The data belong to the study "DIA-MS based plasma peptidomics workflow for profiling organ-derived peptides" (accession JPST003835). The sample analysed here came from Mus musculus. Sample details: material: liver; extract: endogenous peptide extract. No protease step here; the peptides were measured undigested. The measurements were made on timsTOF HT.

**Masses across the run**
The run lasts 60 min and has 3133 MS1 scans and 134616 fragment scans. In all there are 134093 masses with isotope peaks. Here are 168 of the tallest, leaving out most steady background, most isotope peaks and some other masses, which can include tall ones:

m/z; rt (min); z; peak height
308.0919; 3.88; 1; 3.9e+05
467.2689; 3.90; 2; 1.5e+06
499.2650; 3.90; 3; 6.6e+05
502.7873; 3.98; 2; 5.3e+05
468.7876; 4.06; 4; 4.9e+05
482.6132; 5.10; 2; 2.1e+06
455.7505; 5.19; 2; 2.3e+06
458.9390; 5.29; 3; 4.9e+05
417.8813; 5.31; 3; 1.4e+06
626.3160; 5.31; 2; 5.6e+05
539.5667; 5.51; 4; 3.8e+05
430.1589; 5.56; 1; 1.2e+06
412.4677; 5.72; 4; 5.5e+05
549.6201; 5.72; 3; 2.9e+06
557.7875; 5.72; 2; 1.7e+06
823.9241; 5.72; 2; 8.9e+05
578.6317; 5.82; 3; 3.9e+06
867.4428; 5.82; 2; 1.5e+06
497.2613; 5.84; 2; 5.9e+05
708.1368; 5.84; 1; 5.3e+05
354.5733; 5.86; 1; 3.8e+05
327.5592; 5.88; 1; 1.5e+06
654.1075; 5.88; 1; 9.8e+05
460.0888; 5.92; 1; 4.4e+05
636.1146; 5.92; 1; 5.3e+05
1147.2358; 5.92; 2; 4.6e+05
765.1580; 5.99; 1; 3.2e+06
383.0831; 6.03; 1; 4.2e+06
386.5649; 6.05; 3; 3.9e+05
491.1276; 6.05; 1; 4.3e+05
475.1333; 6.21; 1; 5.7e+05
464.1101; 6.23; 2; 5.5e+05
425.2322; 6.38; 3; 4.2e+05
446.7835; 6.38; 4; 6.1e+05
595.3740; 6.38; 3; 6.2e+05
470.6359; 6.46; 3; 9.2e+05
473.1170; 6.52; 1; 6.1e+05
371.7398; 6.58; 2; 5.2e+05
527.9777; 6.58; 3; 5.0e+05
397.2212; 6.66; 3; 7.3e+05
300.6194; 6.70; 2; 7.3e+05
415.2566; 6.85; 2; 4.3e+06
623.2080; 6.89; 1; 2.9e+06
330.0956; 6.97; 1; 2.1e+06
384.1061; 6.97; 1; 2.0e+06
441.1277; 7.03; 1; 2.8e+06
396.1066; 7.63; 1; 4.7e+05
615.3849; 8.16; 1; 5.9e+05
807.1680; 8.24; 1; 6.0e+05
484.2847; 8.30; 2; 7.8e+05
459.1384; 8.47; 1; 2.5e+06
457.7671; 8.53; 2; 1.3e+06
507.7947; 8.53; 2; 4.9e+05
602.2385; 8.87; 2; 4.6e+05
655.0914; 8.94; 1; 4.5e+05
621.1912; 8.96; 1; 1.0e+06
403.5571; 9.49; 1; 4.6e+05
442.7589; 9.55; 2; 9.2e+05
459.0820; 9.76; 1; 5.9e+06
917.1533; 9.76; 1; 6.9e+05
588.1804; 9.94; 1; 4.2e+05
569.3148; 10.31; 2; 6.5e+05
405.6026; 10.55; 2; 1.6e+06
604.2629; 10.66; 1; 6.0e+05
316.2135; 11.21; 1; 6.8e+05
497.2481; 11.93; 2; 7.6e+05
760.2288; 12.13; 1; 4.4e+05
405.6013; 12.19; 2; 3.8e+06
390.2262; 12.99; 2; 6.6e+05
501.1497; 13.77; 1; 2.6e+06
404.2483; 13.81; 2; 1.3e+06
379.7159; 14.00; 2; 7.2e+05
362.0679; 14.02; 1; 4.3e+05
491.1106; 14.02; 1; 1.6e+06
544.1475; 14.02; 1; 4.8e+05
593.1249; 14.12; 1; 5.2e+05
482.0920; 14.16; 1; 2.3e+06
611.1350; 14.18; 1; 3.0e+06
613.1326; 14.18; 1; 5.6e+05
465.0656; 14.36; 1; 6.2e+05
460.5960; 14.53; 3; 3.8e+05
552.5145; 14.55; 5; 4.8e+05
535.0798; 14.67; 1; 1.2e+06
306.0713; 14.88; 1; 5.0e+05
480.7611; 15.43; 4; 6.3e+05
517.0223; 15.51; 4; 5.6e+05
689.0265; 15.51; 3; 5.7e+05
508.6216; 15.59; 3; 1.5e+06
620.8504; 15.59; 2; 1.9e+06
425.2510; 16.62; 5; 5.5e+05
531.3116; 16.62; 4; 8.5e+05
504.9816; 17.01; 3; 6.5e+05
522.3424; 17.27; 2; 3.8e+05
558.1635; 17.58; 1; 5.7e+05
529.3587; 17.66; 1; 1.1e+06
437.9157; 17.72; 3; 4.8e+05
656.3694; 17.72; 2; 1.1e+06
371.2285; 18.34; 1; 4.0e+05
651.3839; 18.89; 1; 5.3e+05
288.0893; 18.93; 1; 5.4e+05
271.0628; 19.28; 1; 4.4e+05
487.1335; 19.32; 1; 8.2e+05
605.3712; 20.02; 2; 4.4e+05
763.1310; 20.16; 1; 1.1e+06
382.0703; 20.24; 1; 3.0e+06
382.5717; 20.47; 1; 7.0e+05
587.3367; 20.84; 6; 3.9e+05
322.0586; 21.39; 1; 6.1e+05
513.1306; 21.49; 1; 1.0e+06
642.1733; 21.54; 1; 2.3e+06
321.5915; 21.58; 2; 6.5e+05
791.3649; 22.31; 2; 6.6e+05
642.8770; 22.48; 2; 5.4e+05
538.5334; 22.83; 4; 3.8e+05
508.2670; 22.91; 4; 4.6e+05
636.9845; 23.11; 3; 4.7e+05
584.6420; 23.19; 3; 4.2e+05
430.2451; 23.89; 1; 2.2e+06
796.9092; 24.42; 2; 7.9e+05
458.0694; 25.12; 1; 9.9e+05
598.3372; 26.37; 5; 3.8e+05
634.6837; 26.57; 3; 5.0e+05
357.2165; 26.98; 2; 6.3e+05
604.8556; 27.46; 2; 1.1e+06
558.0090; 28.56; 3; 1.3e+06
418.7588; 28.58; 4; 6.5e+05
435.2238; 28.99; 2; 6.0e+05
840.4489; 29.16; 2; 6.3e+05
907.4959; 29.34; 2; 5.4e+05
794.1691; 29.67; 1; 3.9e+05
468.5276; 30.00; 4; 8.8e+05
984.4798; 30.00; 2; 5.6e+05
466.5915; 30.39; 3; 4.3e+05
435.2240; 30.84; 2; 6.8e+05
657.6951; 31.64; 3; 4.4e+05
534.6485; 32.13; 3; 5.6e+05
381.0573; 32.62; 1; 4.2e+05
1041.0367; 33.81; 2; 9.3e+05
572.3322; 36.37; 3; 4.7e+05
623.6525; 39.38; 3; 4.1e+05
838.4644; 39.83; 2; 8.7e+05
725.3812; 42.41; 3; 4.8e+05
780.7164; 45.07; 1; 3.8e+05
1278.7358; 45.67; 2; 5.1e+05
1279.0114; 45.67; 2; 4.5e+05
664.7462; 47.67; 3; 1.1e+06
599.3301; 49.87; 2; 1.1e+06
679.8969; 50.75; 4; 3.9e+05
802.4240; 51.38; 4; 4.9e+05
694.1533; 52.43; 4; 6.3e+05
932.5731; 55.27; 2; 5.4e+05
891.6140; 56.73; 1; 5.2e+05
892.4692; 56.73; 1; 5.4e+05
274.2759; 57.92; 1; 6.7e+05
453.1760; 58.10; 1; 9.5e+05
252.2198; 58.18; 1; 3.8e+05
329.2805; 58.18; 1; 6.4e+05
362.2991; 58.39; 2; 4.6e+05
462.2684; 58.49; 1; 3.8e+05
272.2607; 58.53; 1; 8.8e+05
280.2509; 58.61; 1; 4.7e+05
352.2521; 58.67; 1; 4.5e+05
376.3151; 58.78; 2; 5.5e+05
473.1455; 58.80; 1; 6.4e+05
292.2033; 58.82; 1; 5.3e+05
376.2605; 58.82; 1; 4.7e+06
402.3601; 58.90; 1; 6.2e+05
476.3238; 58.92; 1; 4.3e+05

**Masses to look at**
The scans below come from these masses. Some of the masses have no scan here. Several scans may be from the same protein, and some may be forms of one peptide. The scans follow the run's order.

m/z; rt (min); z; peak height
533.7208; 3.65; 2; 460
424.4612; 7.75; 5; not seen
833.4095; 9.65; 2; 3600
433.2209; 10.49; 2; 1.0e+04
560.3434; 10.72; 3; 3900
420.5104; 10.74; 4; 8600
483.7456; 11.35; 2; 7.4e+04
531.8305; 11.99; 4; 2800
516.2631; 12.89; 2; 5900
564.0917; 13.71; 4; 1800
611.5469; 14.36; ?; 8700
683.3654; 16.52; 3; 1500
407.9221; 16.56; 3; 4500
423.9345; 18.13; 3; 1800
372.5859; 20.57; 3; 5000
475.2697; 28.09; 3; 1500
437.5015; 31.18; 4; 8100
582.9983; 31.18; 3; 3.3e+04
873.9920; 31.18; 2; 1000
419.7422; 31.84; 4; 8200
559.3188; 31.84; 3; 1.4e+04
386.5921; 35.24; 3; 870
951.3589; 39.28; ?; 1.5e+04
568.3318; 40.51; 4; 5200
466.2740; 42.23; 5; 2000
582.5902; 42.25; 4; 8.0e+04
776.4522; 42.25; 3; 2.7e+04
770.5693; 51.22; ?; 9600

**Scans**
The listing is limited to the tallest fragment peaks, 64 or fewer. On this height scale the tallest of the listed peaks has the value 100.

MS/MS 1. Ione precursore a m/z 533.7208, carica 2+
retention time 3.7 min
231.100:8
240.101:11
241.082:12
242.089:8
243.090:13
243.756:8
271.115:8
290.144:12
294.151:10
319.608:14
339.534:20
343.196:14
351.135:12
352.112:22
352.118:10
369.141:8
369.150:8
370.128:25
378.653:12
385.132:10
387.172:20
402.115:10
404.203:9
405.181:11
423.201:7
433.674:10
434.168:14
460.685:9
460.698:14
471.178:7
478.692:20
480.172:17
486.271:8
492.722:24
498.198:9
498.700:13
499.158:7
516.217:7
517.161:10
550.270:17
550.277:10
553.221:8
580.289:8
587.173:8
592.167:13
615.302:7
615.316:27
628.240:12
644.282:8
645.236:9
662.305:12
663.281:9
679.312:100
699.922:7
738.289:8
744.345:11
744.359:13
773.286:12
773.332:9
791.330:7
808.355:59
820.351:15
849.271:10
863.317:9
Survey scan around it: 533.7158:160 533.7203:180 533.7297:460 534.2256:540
ID: EEEEQQM[+15.9949]K
Chance of being right: 99%
Other possibilities: none close
From: Proline dehydrogenase 1, mitochondrial (Prodh, Q9WU79)
Identified fragments: 231.100 a2 | 241.082 b2-H2O | 294.151 y2 | 370.128 b3-H2O | 405.181 y3-NH3 | 460.685 y7-NH3++ | 486.271 y4-CH4SO | 499.158 b4-H2O | 550.270 y4 | 615.316 y5-CH4SO | 645.236 b5 | 679.312 y5 | 744.359 y6-CH4SO | 773.286 b6 | 791.330 y6-NH3 | 808.355 y6

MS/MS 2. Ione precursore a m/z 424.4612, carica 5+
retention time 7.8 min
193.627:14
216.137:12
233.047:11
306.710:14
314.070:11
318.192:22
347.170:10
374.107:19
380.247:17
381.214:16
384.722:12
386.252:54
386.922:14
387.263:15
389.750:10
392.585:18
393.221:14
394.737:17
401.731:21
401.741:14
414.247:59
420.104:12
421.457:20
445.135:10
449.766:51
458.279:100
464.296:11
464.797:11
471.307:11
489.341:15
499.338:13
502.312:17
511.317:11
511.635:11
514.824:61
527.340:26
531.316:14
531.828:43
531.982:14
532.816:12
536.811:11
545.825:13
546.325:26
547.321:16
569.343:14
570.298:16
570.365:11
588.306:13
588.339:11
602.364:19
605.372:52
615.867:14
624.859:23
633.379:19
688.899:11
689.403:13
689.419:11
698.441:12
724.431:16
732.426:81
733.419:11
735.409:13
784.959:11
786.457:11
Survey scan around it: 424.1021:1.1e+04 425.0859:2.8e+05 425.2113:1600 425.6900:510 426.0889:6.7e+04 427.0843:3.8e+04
ID: SRGIIKSKGYILQAKRRGS
Chance of being right: 99%
Other possibilities: none close
From: Glutamate--cysteine ligase regulatory subunit (Gclm, O09172)
Identified fragments: 386.252 a4 | 393.221 y7-NH3++ | 401.731 y7++ | 414.247 b4 | 449.766 y8-NH3++ | 458.279 y8++ | 464.296 b9++ | 464.797 b9++ isotope | 499.338 a5 | 514.824 y9++ | 527.340 b5 | 531.316 y14+++ | 536.811 b10-H2O++ | 545.825 b10++ | 602.364 b11++ | 615.867 y11-H2O++ | 624.859 y11++ | 688.899 y12++ | 689.403 y12++ isotope | 732.426 y13++

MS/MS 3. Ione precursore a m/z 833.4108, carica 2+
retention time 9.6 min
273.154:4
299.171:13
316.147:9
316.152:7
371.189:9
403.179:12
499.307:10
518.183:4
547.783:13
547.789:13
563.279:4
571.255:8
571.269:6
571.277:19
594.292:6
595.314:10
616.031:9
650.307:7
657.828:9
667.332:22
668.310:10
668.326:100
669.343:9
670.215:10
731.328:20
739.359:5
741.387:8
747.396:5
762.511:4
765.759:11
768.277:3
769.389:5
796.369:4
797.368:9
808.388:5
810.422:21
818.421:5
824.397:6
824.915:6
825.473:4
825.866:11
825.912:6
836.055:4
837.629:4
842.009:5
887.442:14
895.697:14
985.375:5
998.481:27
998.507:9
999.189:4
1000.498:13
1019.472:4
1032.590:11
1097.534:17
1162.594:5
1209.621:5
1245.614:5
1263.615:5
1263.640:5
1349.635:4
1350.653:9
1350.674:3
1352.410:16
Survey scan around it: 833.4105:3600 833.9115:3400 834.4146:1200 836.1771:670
ID: STKPQAQEQPPASPEA
Chance of being right: 99%
Other possibilities: none close
From: Proline dehydrogenase 1, mitochondrial (Prodh, Q9WU79)
Identified fragments: 299.171 b3-H2O | 316.152 y3 | 403.179 y4 | 571.269 y6 | 595.314 b6-H2O | 650.307 y7-H2O | 667.332 b13-NH3++ | 668.326 y7 | 739.359 y14++ | 741.387 b7 | 796.369 y8 | 824.397 precursor-H2O++ | 998.481 b9 | 1245.614 b12-H2O | 1263.640 b12 | 1349.635 y13 | 1350.674 b13

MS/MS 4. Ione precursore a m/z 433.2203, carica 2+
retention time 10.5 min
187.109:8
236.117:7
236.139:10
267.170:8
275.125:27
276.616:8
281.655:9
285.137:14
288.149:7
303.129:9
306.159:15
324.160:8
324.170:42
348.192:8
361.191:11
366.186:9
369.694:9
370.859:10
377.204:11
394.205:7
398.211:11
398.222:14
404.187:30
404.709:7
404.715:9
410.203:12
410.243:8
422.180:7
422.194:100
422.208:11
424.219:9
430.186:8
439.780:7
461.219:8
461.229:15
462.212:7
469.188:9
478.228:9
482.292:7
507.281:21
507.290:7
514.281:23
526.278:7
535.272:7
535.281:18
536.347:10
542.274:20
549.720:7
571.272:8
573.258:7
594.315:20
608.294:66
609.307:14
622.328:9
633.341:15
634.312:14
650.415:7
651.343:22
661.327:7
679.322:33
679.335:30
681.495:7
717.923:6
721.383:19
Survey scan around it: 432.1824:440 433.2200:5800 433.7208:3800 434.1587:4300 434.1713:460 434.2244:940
ID: GSLFHHPA
Chance of being right: 99%
Other possibilities: none close
From: Proline dehydrogenase 1, mitochondrial (Prodh, Q9WU79)
Identified fragments: 187.109 y2 | 306.159 y3-H2O | 324.170 y3 | 348.192 internal SLF | 361.191 y6++ | 398.222 internal LFH | 404.709 y7++ | 422.194 internal FHH | 424.219 precursor-H2O++ | 461.229 y4 | 514.281 a5 | 535.281 internal LFHH | 542.274 b5 | 608.294 y5 | 651.343 a6 | 661.327 b6-H2O | 679.335 b6 | 721.383 y6

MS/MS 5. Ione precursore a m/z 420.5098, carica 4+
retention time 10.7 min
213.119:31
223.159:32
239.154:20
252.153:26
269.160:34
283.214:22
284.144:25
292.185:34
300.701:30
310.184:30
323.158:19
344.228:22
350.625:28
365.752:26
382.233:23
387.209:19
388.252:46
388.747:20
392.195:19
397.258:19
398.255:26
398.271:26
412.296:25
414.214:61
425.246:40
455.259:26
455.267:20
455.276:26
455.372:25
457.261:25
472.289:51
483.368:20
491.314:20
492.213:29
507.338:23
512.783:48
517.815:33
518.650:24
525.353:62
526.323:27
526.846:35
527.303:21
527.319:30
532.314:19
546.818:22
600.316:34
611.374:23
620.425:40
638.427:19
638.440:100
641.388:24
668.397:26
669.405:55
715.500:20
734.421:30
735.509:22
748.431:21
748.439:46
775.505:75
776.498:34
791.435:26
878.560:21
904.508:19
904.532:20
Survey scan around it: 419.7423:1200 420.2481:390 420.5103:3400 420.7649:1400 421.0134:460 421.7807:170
ID: KSKNGIYLHLKKLH
Chance of being right: 99%
Other possibilities: none close
From: Cytochrome P450 4A10 (Cyp4a10, O88833)
Identified fragments: 269.160 y2 | 344.228 b3 | 388.252 y6++ | 397.258 y3 | 414.214 internal YLH | 483.368 internal LKKL | 507.338 y4-H2O | 512.783 b9-NH3++ | 517.815 y8-NH3++ | 525.353 y4 | 526.323 y8++ | 611.374 y10++ | 638.440 y5 | 668.397 y11++ | 775.505 y6 | 791.435 b7 | 904.532 b8

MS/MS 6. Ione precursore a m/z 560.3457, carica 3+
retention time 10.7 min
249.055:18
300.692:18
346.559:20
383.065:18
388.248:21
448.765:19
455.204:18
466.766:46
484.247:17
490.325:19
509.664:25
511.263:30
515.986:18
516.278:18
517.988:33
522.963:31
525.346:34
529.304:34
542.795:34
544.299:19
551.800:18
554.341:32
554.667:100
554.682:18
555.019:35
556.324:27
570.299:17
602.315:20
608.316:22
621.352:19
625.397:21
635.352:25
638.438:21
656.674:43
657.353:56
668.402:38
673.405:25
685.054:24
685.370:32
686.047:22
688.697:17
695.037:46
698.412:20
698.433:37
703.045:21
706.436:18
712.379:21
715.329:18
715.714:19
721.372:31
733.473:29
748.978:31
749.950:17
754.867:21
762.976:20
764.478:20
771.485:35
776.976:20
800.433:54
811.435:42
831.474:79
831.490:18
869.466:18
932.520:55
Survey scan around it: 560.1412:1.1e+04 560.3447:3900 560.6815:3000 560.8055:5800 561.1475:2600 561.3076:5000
Same neutral mass as scan 5, in a different charge state and at about the same time. Recurring here: scan 5's y4, y5, y6++ and y11++.
ID: KSKNGIYLHLKKLH
Chance of being right: 90%
Other possibilities: none close
From: Cytochrome P450 4A10 (Cyp4a10, O88833)
Identified fragments: 388.248 y6++ | 525.346 y4 | 554.341 precursor-H2O+++ | 554.667 precursor-NH3+++ | 638.438 y5 | 668.402 y11++
Likely also present: STTTGHLIYK, charge 2, m/z 560.80; its peaks: 673.405 y5 | 811.435 b8 | 831.474 y7 | 932.520 y8

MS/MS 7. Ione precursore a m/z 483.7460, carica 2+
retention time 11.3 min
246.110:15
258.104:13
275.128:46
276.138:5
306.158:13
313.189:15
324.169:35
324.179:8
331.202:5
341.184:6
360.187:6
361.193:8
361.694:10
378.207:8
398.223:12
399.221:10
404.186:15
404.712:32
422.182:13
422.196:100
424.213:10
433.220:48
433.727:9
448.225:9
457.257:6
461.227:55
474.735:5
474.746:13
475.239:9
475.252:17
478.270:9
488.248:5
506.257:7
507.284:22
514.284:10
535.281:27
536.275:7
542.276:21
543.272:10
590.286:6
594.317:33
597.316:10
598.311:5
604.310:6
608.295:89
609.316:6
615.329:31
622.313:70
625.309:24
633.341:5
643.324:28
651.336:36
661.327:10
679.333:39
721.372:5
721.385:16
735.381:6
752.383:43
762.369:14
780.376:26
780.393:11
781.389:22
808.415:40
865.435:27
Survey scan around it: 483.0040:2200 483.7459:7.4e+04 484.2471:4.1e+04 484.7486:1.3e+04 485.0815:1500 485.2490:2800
Compared with scan 4, this peptide measures about 101.05 Da heavier. Recurring here: scan 4's y3, y4, y5, y6, y6++ and y7++. Shifted by that mass: scan 4's b5 to 643.324 (b6 here), b6 to 780.376 (b7 here).
ID: TGSLFHHPA
Chance of being right: 99%
Other possibilities: none close
From: Proline dehydrogenase 1, mitochondrial (Prodh, Q9WU79)
Identified fragments: 246.110 b3 | 306.158 y3-H2O | 324.169 y3 | 341.184 b4-H2O | 361.193 y6++ | 398.223 internal LFH | 404.712 y7++ | 422.196 internal FHH | 424.213 y8-H2O++ | 433.220 y8++ | 461.227 y4 | 474.735 precursor-H2O++ | 475.239 precursor-NH3++ | 478.270 a5 | 488.248 b5-H2O | 506.257 b5 | 535.281 internal LFHH | 608.295 y5 | 615.329 a6 | 625.309 b6-H2O | 643.324 b6 | 721.372 y6 | 752.383 a7 | 762.369 b7-H2O | 780.376 b7 | 808.415 y7 | 865.435 y8

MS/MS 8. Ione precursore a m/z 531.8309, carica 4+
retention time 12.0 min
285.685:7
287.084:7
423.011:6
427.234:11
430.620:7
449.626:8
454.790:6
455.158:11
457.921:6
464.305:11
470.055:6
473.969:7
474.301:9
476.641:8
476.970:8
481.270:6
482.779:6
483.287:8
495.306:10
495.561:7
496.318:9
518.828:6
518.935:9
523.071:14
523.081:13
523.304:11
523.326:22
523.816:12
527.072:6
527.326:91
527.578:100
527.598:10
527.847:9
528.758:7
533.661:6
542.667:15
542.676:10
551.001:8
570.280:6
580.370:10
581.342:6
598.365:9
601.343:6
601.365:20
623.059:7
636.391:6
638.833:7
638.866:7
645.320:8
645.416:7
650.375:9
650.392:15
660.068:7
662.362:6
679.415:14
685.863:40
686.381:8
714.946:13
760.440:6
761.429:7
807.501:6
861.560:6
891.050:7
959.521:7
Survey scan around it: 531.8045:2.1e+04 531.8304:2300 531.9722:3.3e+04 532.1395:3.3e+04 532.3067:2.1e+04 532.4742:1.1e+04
ID: EQKIVVKVLKAQAQSQKAK
Chance of being right: 99%
Other possibilities: none close
From: Large ribosomal subunit protein eL34 (Rpl34, Q9D1R9)
Identified fragments: 474.301 y4 | 481.270 b4-H2O | 527.326 precursor-H2O++++ | 527.578 precursor-NH3++++ | 542.676 y15+++ | 551.001 b15+++ | 580.370 y16+++ | 598.365 b5 | 623.059 y17+++ | 636.391 b17+++ | 650.392 y12++ | 660.068 b18+++ | 679.415 b6-H2O | 760.440 y7 | 807.501 b7-H2O | 959.521 y9

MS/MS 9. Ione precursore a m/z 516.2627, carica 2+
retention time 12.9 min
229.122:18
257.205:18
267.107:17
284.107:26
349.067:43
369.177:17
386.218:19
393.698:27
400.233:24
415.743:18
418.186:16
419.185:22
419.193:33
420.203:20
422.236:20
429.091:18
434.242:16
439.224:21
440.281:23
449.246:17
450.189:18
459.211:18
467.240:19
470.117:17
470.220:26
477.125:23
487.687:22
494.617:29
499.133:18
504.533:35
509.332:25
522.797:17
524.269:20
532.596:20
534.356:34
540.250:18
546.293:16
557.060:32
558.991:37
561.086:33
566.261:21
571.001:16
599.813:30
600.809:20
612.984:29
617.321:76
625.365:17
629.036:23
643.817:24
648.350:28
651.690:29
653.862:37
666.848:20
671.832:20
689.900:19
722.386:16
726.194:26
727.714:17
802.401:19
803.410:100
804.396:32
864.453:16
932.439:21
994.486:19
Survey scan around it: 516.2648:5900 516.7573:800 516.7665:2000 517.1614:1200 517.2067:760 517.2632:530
ID: VEWAKPSTN
Chance of being right: 99%
Other possibilities: none close
From: Eukaryotic translation initiation factor 3 subunit G (Eif3g, Q9Z1D1)
Identified fragments: 229.122 b2 | 393.698 y7-NH3++ | 418.186 y4 | 546.293 y5 | 617.321 y6 | 803.410 y7 | 932.439 y8

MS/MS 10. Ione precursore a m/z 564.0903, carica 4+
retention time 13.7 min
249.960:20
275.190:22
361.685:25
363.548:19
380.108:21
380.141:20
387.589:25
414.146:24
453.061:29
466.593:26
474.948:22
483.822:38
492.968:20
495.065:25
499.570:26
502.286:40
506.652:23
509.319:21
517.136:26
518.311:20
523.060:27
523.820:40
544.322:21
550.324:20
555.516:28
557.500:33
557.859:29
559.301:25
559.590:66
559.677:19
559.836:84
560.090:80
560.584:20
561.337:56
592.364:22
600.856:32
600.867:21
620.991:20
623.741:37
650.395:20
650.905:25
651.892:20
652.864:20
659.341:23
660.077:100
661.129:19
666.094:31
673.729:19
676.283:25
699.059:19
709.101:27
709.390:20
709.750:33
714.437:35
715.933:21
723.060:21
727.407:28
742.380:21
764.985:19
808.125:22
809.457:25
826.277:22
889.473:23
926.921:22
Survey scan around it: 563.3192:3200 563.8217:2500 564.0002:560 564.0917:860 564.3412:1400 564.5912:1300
ID: EEQKIVVKVLKAQAQSQKAK
Chance of being right: 90%
Other possibilities: none close
From: Large ribosomal subunit protein eL34 (Rpl34, Q9D1R9)
Identified fragments: 499.570 y18++++ | 518.311 b9-H2O++ | 544.322 y10++ | 559.590 precursor-H2O++++ | 559.836 precursor-NH3++++ | 560.090 precursor-NH3++++ isotope | 561.337 y5 | 600.856 y11++ | 650.395 y12++ | 709.390 b6-H2O | 714.437 y13++ | 727.407 b6

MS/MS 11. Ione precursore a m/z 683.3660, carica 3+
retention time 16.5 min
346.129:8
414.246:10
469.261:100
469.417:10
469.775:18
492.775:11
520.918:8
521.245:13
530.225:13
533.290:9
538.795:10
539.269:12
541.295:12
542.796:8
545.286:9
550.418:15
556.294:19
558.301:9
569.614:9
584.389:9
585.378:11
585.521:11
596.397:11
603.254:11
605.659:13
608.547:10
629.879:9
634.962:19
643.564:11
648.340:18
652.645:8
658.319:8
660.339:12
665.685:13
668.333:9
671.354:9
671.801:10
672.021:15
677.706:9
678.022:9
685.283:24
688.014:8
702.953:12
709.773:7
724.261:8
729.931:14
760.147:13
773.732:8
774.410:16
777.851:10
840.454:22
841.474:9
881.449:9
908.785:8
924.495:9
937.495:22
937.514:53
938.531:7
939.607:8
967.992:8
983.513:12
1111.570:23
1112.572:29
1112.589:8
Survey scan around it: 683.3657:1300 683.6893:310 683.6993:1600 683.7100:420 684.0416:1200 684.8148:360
ID: LSTKPQAQEQPPASPEALR
Chance of being right: 90%
Other possibilities: none close
From: Proline dehydrogenase 1, mitochondrial (Prodh, Q9WU79)
Identified fragments: 469.261 y9++ | 533.290 y10++ | 556.294 b10++ | 840.454 y8 | 924.495 y17++ | 937.495 b18++ | 937.514 y9 | 967.992 y18++ | 983.513 b9 | 1111.570 b10 | 1112.572 b10 isotope

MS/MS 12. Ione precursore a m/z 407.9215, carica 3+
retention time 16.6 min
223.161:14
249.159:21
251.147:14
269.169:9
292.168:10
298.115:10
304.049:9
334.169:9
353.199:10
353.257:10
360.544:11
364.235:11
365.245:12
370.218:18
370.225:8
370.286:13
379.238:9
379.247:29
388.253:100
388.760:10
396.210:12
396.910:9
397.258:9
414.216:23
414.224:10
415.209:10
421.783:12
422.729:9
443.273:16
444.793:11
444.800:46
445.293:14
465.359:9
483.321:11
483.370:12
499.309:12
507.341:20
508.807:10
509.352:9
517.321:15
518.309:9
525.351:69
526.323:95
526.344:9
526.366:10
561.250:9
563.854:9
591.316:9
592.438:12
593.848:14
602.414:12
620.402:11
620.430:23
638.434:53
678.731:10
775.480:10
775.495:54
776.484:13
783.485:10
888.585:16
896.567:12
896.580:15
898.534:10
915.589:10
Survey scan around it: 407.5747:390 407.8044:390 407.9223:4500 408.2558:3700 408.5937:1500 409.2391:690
Compared with scan 5, the neutral mass is about 457.27 Da lighter. Recurring here: that scan's y3, y4, y5, y6, y6++ and y8++. Shifted by that mass: that scan's b7 to 334.169 (b3 here).
ID: GIYLHLKKLH
Chance of being right: 99%
Other possibilities: none close
From: Cytochrome P450 4A10 (Cyp4a10, O88833)
Identified fragments: 334.169 b3 | 364.235 internal LHL | 379.247 y3-H2O | 388.253 y6++ | 397.258 y3 | 414.216 internal YLH | 444.793 y7++ | 483.370 internal LKKL | 507.341 y4-H2O | 525.351 y4 | 526.323 y8++ | 638.434 y5 | 775.495 y6 | 888.585 y7

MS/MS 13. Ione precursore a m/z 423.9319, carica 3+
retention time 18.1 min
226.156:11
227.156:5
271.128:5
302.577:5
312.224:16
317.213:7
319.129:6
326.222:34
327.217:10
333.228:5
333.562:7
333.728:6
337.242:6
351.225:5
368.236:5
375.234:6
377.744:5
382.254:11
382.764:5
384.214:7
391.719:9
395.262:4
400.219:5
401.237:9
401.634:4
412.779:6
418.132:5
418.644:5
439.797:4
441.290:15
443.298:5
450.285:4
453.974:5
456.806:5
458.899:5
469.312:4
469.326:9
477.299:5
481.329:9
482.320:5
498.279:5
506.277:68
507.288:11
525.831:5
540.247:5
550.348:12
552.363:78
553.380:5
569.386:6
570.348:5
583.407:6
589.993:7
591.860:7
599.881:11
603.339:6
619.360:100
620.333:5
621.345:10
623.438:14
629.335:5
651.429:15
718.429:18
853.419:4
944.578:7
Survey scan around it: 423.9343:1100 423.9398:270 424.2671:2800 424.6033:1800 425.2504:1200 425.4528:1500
ID: AVRPKVLMRLS
Chance of being right: 99%
Other possibilities: none close
From: Large ribosomal subunit protein eL34 (Rpl34, Q9D1R9)
Identified fragments: 226.156 internal PK | 317.213 b6-H2O++ | 326.222 b6++ | 327.217 b3 | 375.234 y3 | 382.254 internal RPK | 382.764 b7++ | 401.237 internal LMR | 481.329 internal VRPK | 506.277 y4 | 550.348 y9++ | 552.363 b5 | 599.881 y10++ | 619.360 y5 | 623.438 a6 | 651.429 b6 | 718.429 y6

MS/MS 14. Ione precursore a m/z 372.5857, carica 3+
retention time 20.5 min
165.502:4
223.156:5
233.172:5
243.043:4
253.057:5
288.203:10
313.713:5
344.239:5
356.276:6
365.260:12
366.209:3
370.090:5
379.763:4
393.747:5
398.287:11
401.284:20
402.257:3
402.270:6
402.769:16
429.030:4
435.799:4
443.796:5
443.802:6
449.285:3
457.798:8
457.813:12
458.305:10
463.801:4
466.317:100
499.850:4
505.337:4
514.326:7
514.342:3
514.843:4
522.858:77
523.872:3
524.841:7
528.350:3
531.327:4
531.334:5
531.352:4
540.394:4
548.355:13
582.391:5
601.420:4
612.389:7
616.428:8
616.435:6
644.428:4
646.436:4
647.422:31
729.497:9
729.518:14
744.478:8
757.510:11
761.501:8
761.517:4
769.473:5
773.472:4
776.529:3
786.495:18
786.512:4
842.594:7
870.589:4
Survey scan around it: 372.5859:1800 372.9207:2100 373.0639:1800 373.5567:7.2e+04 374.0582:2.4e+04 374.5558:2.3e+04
ID: ALKRVFLLR
Chance of being right: 99%
Other possibilities: none close
From: Proline dehydrogenase 1, mitochondrial (Prodh, Q9WU79)
Identified fragments: 288.203 y2 | 393.747 y6-NH3++ | 398.287 internal LKR | 401.284 y3 | 402.270 y6++ | 457.798 y7-NH3++ | 466.317 y7++ | 514.342 y8-NH3++ | 522.858 y8++ | 531.327 y4-NH3 | 548.355 y4 | 647.422 y5 | 786.495 y6-NH3

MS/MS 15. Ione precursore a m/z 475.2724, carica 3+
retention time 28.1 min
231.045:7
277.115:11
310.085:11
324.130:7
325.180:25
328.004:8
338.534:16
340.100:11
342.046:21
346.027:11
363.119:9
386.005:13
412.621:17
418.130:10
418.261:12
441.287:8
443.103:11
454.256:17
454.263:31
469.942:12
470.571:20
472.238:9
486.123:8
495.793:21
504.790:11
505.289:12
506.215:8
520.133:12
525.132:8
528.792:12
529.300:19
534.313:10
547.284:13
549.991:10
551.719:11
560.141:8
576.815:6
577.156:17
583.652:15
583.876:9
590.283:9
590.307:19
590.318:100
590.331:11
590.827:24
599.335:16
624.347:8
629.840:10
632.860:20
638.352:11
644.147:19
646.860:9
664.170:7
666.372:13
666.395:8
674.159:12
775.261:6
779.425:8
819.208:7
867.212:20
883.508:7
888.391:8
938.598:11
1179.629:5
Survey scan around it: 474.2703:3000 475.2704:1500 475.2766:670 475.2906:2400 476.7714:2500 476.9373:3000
ID: RASTLHLQTGNLL
Chance of being right: 99%
Other possibilities: none close
From: Glutamate--cysteine ligase regulatory subunit (Gclm, O09172)
Identified fragments: 495.793 y9-H2O++ | 504.790 b9++ | 505.289 b9++ isotope | 590.318 b11++ | 638.352 b12-NH3++ | 646.860 b12++ | 666.372 b6 | 1179.629 b11

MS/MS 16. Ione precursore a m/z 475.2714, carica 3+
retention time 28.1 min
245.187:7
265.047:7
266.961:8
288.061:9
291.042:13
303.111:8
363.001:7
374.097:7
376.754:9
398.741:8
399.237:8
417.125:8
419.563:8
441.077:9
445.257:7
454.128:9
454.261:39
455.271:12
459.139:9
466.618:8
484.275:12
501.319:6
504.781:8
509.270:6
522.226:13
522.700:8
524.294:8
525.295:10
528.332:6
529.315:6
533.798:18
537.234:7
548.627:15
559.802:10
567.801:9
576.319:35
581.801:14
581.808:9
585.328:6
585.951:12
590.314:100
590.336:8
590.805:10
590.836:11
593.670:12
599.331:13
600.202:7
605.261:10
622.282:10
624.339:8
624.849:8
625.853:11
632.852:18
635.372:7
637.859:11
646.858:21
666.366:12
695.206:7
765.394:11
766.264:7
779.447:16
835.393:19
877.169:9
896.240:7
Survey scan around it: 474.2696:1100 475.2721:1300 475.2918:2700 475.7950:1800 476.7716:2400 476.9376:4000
The same precursor as scan 15 and at about the same time. Recurring here: that scan's b6, b9++, b11++ and b12++.
ID: RASTLHLQTGNLL
Chance of being right: 99%
Other possibilities: none close
From: Glutamate--cysteine ligase regulatory subunit (Gclm, O09172)
Identified fragments: 245.187 y2 | 445.257 b8-H2O++ | 454.261 b8++ | 504.781 b9++ | 524.294 b10-H2O++ | 529.315 b5 | 581.801 b11-NH3++ | 590.314 b11++ | 625.853 y12-NH3++ | 637.859 b12-H2O++ | 646.858 b12++ | 666.366 b6 | 779.447 b7

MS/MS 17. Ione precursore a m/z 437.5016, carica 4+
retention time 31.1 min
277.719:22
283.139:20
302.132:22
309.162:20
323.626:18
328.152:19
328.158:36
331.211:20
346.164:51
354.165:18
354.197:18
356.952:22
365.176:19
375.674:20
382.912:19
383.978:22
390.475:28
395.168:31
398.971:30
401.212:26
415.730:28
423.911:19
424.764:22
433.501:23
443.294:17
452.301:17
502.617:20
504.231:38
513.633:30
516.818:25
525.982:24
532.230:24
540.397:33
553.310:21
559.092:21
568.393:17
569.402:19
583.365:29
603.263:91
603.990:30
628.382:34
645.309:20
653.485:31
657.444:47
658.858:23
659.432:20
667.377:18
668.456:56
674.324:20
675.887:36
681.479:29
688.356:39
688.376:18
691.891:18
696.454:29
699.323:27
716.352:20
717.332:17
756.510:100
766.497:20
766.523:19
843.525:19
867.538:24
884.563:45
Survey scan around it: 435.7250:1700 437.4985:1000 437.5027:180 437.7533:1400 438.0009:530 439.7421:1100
ID: AHHEQLFQVARKLLG
Chance of being right: 99%
Other possibilities: none close
From: Proline dehydrogenase 1, mitochondrial (Prodh, Q9WU79)
Identified fragments: 302.132 b5++ | 328.152 b3-H2O | 346.164 b3 | 395.168 internal HEQ | 513.633 y13+++ | 532.230 internal HHEQ | 603.263 b5 | 628.382 y11-NH3++ | 657.444 y6 | 688.356 a6 | 699.323 b6-NH3 | 716.352 b6 | 756.510 y7 | 867.538 y8-NH3 | 884.563 y8

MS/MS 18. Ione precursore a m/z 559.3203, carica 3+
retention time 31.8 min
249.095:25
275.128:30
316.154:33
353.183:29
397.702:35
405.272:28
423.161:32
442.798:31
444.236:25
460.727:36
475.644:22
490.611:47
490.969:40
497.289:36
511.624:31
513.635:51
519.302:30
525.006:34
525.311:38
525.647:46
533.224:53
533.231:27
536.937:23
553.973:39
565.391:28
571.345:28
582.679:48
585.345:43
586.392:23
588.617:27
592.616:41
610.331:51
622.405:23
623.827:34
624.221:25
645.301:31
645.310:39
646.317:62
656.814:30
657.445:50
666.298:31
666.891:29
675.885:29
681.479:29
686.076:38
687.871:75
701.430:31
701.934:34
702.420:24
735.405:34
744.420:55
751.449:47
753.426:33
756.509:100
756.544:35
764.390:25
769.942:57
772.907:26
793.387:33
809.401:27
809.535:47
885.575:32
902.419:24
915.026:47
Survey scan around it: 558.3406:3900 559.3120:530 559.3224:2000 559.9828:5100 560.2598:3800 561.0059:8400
Against scan 17, the neutral mass is about 71.04 Da lighter. Recurring here: scan 17's y6, y7 and y13+++. Shifted by that mass: that scan's b3 to 275.128 (b2 here), b6 to 645.310 (b5 here).
ID: HHEQLFQVARKLLG
Chance of being right: 99%
Other possibilities: none close
From: Proline dehydrogenase 1, mitochondrial (Prodh, Q9WU79)
Identified fragments: 275.128 b2 | 460.727 b7++ | 513.635 y13+++ | 586.392 y5 | 623.827 b10++ | 645.310 b5 | 657.445 y6 | 687.871 b11++ | 735.405 b12-H2O++ | 744.420 b12++ | 756.509 y7 | 769.942 y13++ | 902.419 b7-H2O

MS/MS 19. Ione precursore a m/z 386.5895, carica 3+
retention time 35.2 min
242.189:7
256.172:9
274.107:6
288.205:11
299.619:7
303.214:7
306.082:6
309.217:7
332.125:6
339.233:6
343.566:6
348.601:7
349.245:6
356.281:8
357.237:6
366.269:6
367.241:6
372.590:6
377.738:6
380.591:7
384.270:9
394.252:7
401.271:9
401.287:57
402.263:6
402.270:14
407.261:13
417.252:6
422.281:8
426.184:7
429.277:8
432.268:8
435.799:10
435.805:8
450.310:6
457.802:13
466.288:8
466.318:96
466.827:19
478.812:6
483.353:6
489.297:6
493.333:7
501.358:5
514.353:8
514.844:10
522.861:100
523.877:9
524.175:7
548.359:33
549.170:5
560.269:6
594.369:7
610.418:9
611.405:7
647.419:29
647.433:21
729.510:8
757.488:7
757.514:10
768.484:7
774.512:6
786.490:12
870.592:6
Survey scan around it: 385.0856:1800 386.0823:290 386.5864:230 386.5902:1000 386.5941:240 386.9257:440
Against scan 14, this peptide measures about 42.01 Da heavier. The peaks in common include scan 14's y2, y3, y4, y5, y6++, y7++ and y8++.
ID: [+42.0106]-ALKRVFLLR
Chance of being right: 99%
Other possibilities: none close
From: Proline dehydrogenase 1, mitochondrial (Prodh, Q9WU79)
Identified fragments: 242.189 internal LK | 256.172 b4++ | 288.205 y2 | 380.591 precursor-H2O+++ | 401.287 y3 | 402.263 y6++ | 457.802 y7-NH3++ | 466.318 y7++ | 493.333 b4-H2O | 522.861 y8++ | 548.359 y4 | 647.419 y5 | 786.490 y6-NH3

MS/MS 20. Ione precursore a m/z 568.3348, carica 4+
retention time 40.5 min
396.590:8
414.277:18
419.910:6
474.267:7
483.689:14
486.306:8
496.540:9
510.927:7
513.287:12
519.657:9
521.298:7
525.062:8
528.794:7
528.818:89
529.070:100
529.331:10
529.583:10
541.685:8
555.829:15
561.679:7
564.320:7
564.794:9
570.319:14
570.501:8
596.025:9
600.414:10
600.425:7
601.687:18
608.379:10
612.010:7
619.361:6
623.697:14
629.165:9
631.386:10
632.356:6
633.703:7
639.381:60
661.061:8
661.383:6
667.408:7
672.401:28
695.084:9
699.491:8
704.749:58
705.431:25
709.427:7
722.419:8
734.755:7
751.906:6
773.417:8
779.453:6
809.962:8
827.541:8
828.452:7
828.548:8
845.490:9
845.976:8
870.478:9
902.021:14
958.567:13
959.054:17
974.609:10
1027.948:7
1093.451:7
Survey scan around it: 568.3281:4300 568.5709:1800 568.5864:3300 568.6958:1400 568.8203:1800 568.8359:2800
ID: ASPVLLAHHEQLFQVARKLL
Chance of being right: 99%
Other possibilities: none close
From: Proline dehydrogenase 1, mitochondrial (Prodh, Q9WU79)
Identified fragments: 414.277 y7++ | 528.818 y18++++ | 529.070 y18++++ isotope | 600.414 y5 | 601.687 y15+++ | 608.379 y10++ | 639.381 y16+++ | 672.401 y17+++ | 699.491 y6 | 704.749 y18+++ | 809.962 y13++ | 827.541 y7 | 828.548 y7 isotope | 845.490 y14++ | 902.021 y15++ | 958.567 y16++ | 974.609 y8

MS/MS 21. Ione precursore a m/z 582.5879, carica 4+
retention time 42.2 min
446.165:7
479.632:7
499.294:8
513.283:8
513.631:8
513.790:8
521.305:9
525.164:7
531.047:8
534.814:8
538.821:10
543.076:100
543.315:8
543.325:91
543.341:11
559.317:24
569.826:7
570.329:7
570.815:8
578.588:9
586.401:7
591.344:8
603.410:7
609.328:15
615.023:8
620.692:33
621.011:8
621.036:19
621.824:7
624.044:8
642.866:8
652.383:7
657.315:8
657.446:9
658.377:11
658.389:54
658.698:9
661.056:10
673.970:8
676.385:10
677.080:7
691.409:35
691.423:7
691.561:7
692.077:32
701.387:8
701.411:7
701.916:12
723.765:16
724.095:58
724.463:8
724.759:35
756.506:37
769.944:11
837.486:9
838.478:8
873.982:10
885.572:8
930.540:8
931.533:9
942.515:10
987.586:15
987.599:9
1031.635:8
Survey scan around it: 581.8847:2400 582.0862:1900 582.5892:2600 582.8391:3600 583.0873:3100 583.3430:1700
Against scan 20, the neutral mass is about 57.01 Da heavier. Shifted by that mass, divided by the ion's charge: scan 20's y6 to 756.506 (y7 here), y8 to 1031.635 (y9 here), y13++ to 838.478 (y14++ here), y14++ to 873.982 (y15++ here), y15++ to 930.540 (y16++ here).
ID: ASPVLLAHHEQLFQVARKLLG
Chance of being right: 99%
Other possibilities: none close
From: Proline dehydrogenase 1, mitochondrial (Prodh, Q9WU79)
Identified fragments: 513.631 y13+++ | 543.076 y19++++ | 543.325 y19++++ isotope | 559.317 y14+++ | 586.401 y5 | 620.692 y16+++ | 657.446 y6 | 658.389 y17+++ | 691.409 y18+++ | 701.411 y12++ | 701.916 y12++ isotope | 723.765 y19+++ | 756.506 y7 | 769.944 y13++ | 838.478 y14++ | 873.982 y15++ | 930.540 y16++ | 1031.635 y9

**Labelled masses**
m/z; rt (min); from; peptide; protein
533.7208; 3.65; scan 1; EEEEQQM[+15.9949]K; Prodh
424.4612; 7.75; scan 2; SRGIIKSKGYILQAKRRGS; Gclm
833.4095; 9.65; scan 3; STKPQAQEQPPASPEA; Prodh
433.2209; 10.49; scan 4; GSLFHHPA; Prodh
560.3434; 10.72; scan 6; KSKNGIYLHLKKLH; Cyp4a10
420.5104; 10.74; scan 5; KSKNGIYLHLKKLH; Cyp4a10
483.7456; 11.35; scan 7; TGSLFHHPA; Prodh
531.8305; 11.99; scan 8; EQKIVVKVLKAQAQSQKAK; Rpl34
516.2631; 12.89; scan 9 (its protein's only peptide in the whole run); VEWAKPSTN; Eif3g (rests on one peptide)
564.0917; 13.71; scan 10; EEQKIVVKVLKAQAQSQKAK; Rpl34
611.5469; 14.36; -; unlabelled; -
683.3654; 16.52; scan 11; LSTKPQAQEQPPASPEALR; Prodh
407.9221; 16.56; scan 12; GIYLHLKKLH; Cyp4a10
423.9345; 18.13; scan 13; AVRPKVLMRLS; Rpl34
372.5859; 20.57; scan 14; ALKRVFLLR; Prodh
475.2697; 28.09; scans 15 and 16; RASTLHLQTGNLL; Gclm
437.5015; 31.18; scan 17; AHHEQLFQVARKLLG; Prodh
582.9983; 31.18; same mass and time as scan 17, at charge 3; AHHEQLFQVARKLLG; Prodh
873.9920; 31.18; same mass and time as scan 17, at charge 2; AHHEQLFQVARKLLG; Prodh
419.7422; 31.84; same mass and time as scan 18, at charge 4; HHEQLFQVARKLLG; Prodh
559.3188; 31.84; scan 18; HHEQLFQVARKLLG; Prodh
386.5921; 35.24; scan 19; [+42.0106]-ALKRVFLLR; Prodh
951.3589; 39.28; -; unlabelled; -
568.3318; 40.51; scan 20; ASPVLLAHHEQLFQVARKLL; Prodh
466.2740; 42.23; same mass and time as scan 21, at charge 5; ASPVLLAHHEQLFQVARKLLG; Prodh
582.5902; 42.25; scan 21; ASPVLLAHHEQLFQVARKLLG; Prodh
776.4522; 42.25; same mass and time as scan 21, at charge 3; ASPVLLAHHEQLFQVARKLLG; Prodh
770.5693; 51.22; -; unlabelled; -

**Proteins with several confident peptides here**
- Scans 1, 3, 4, 7, 11, 14, 17, 18, 19, 20 and 21: 10 peptides of Proline dehydrogenase 1, mitochondrial (Prodh, Q9WU79). These scans cover residues 2-10, 19-37, 80-100, 349-356 and 591-599 of its 599 residues.
- Scans 2, 15 and 16: 2 peptides of Glutamate--cysteine ligase regulatory subunit (Gclm, O09172). These scans cover residues 14-26 and 256-274 of its 274 residues.
- Scans 5, 6 and 12: 2 peptides of Cytochrome P450 4A10 (Cyp4a10, O88833). These scans cover residues 496-509 of its 509 residues.
- Scans 8, 10 and 13: 3 peptides of Large ribosomal subunit protein eL34 (Rpl34, Q9D1R9). These scans cover residues 58-68 and 98-117 of its 117 residues.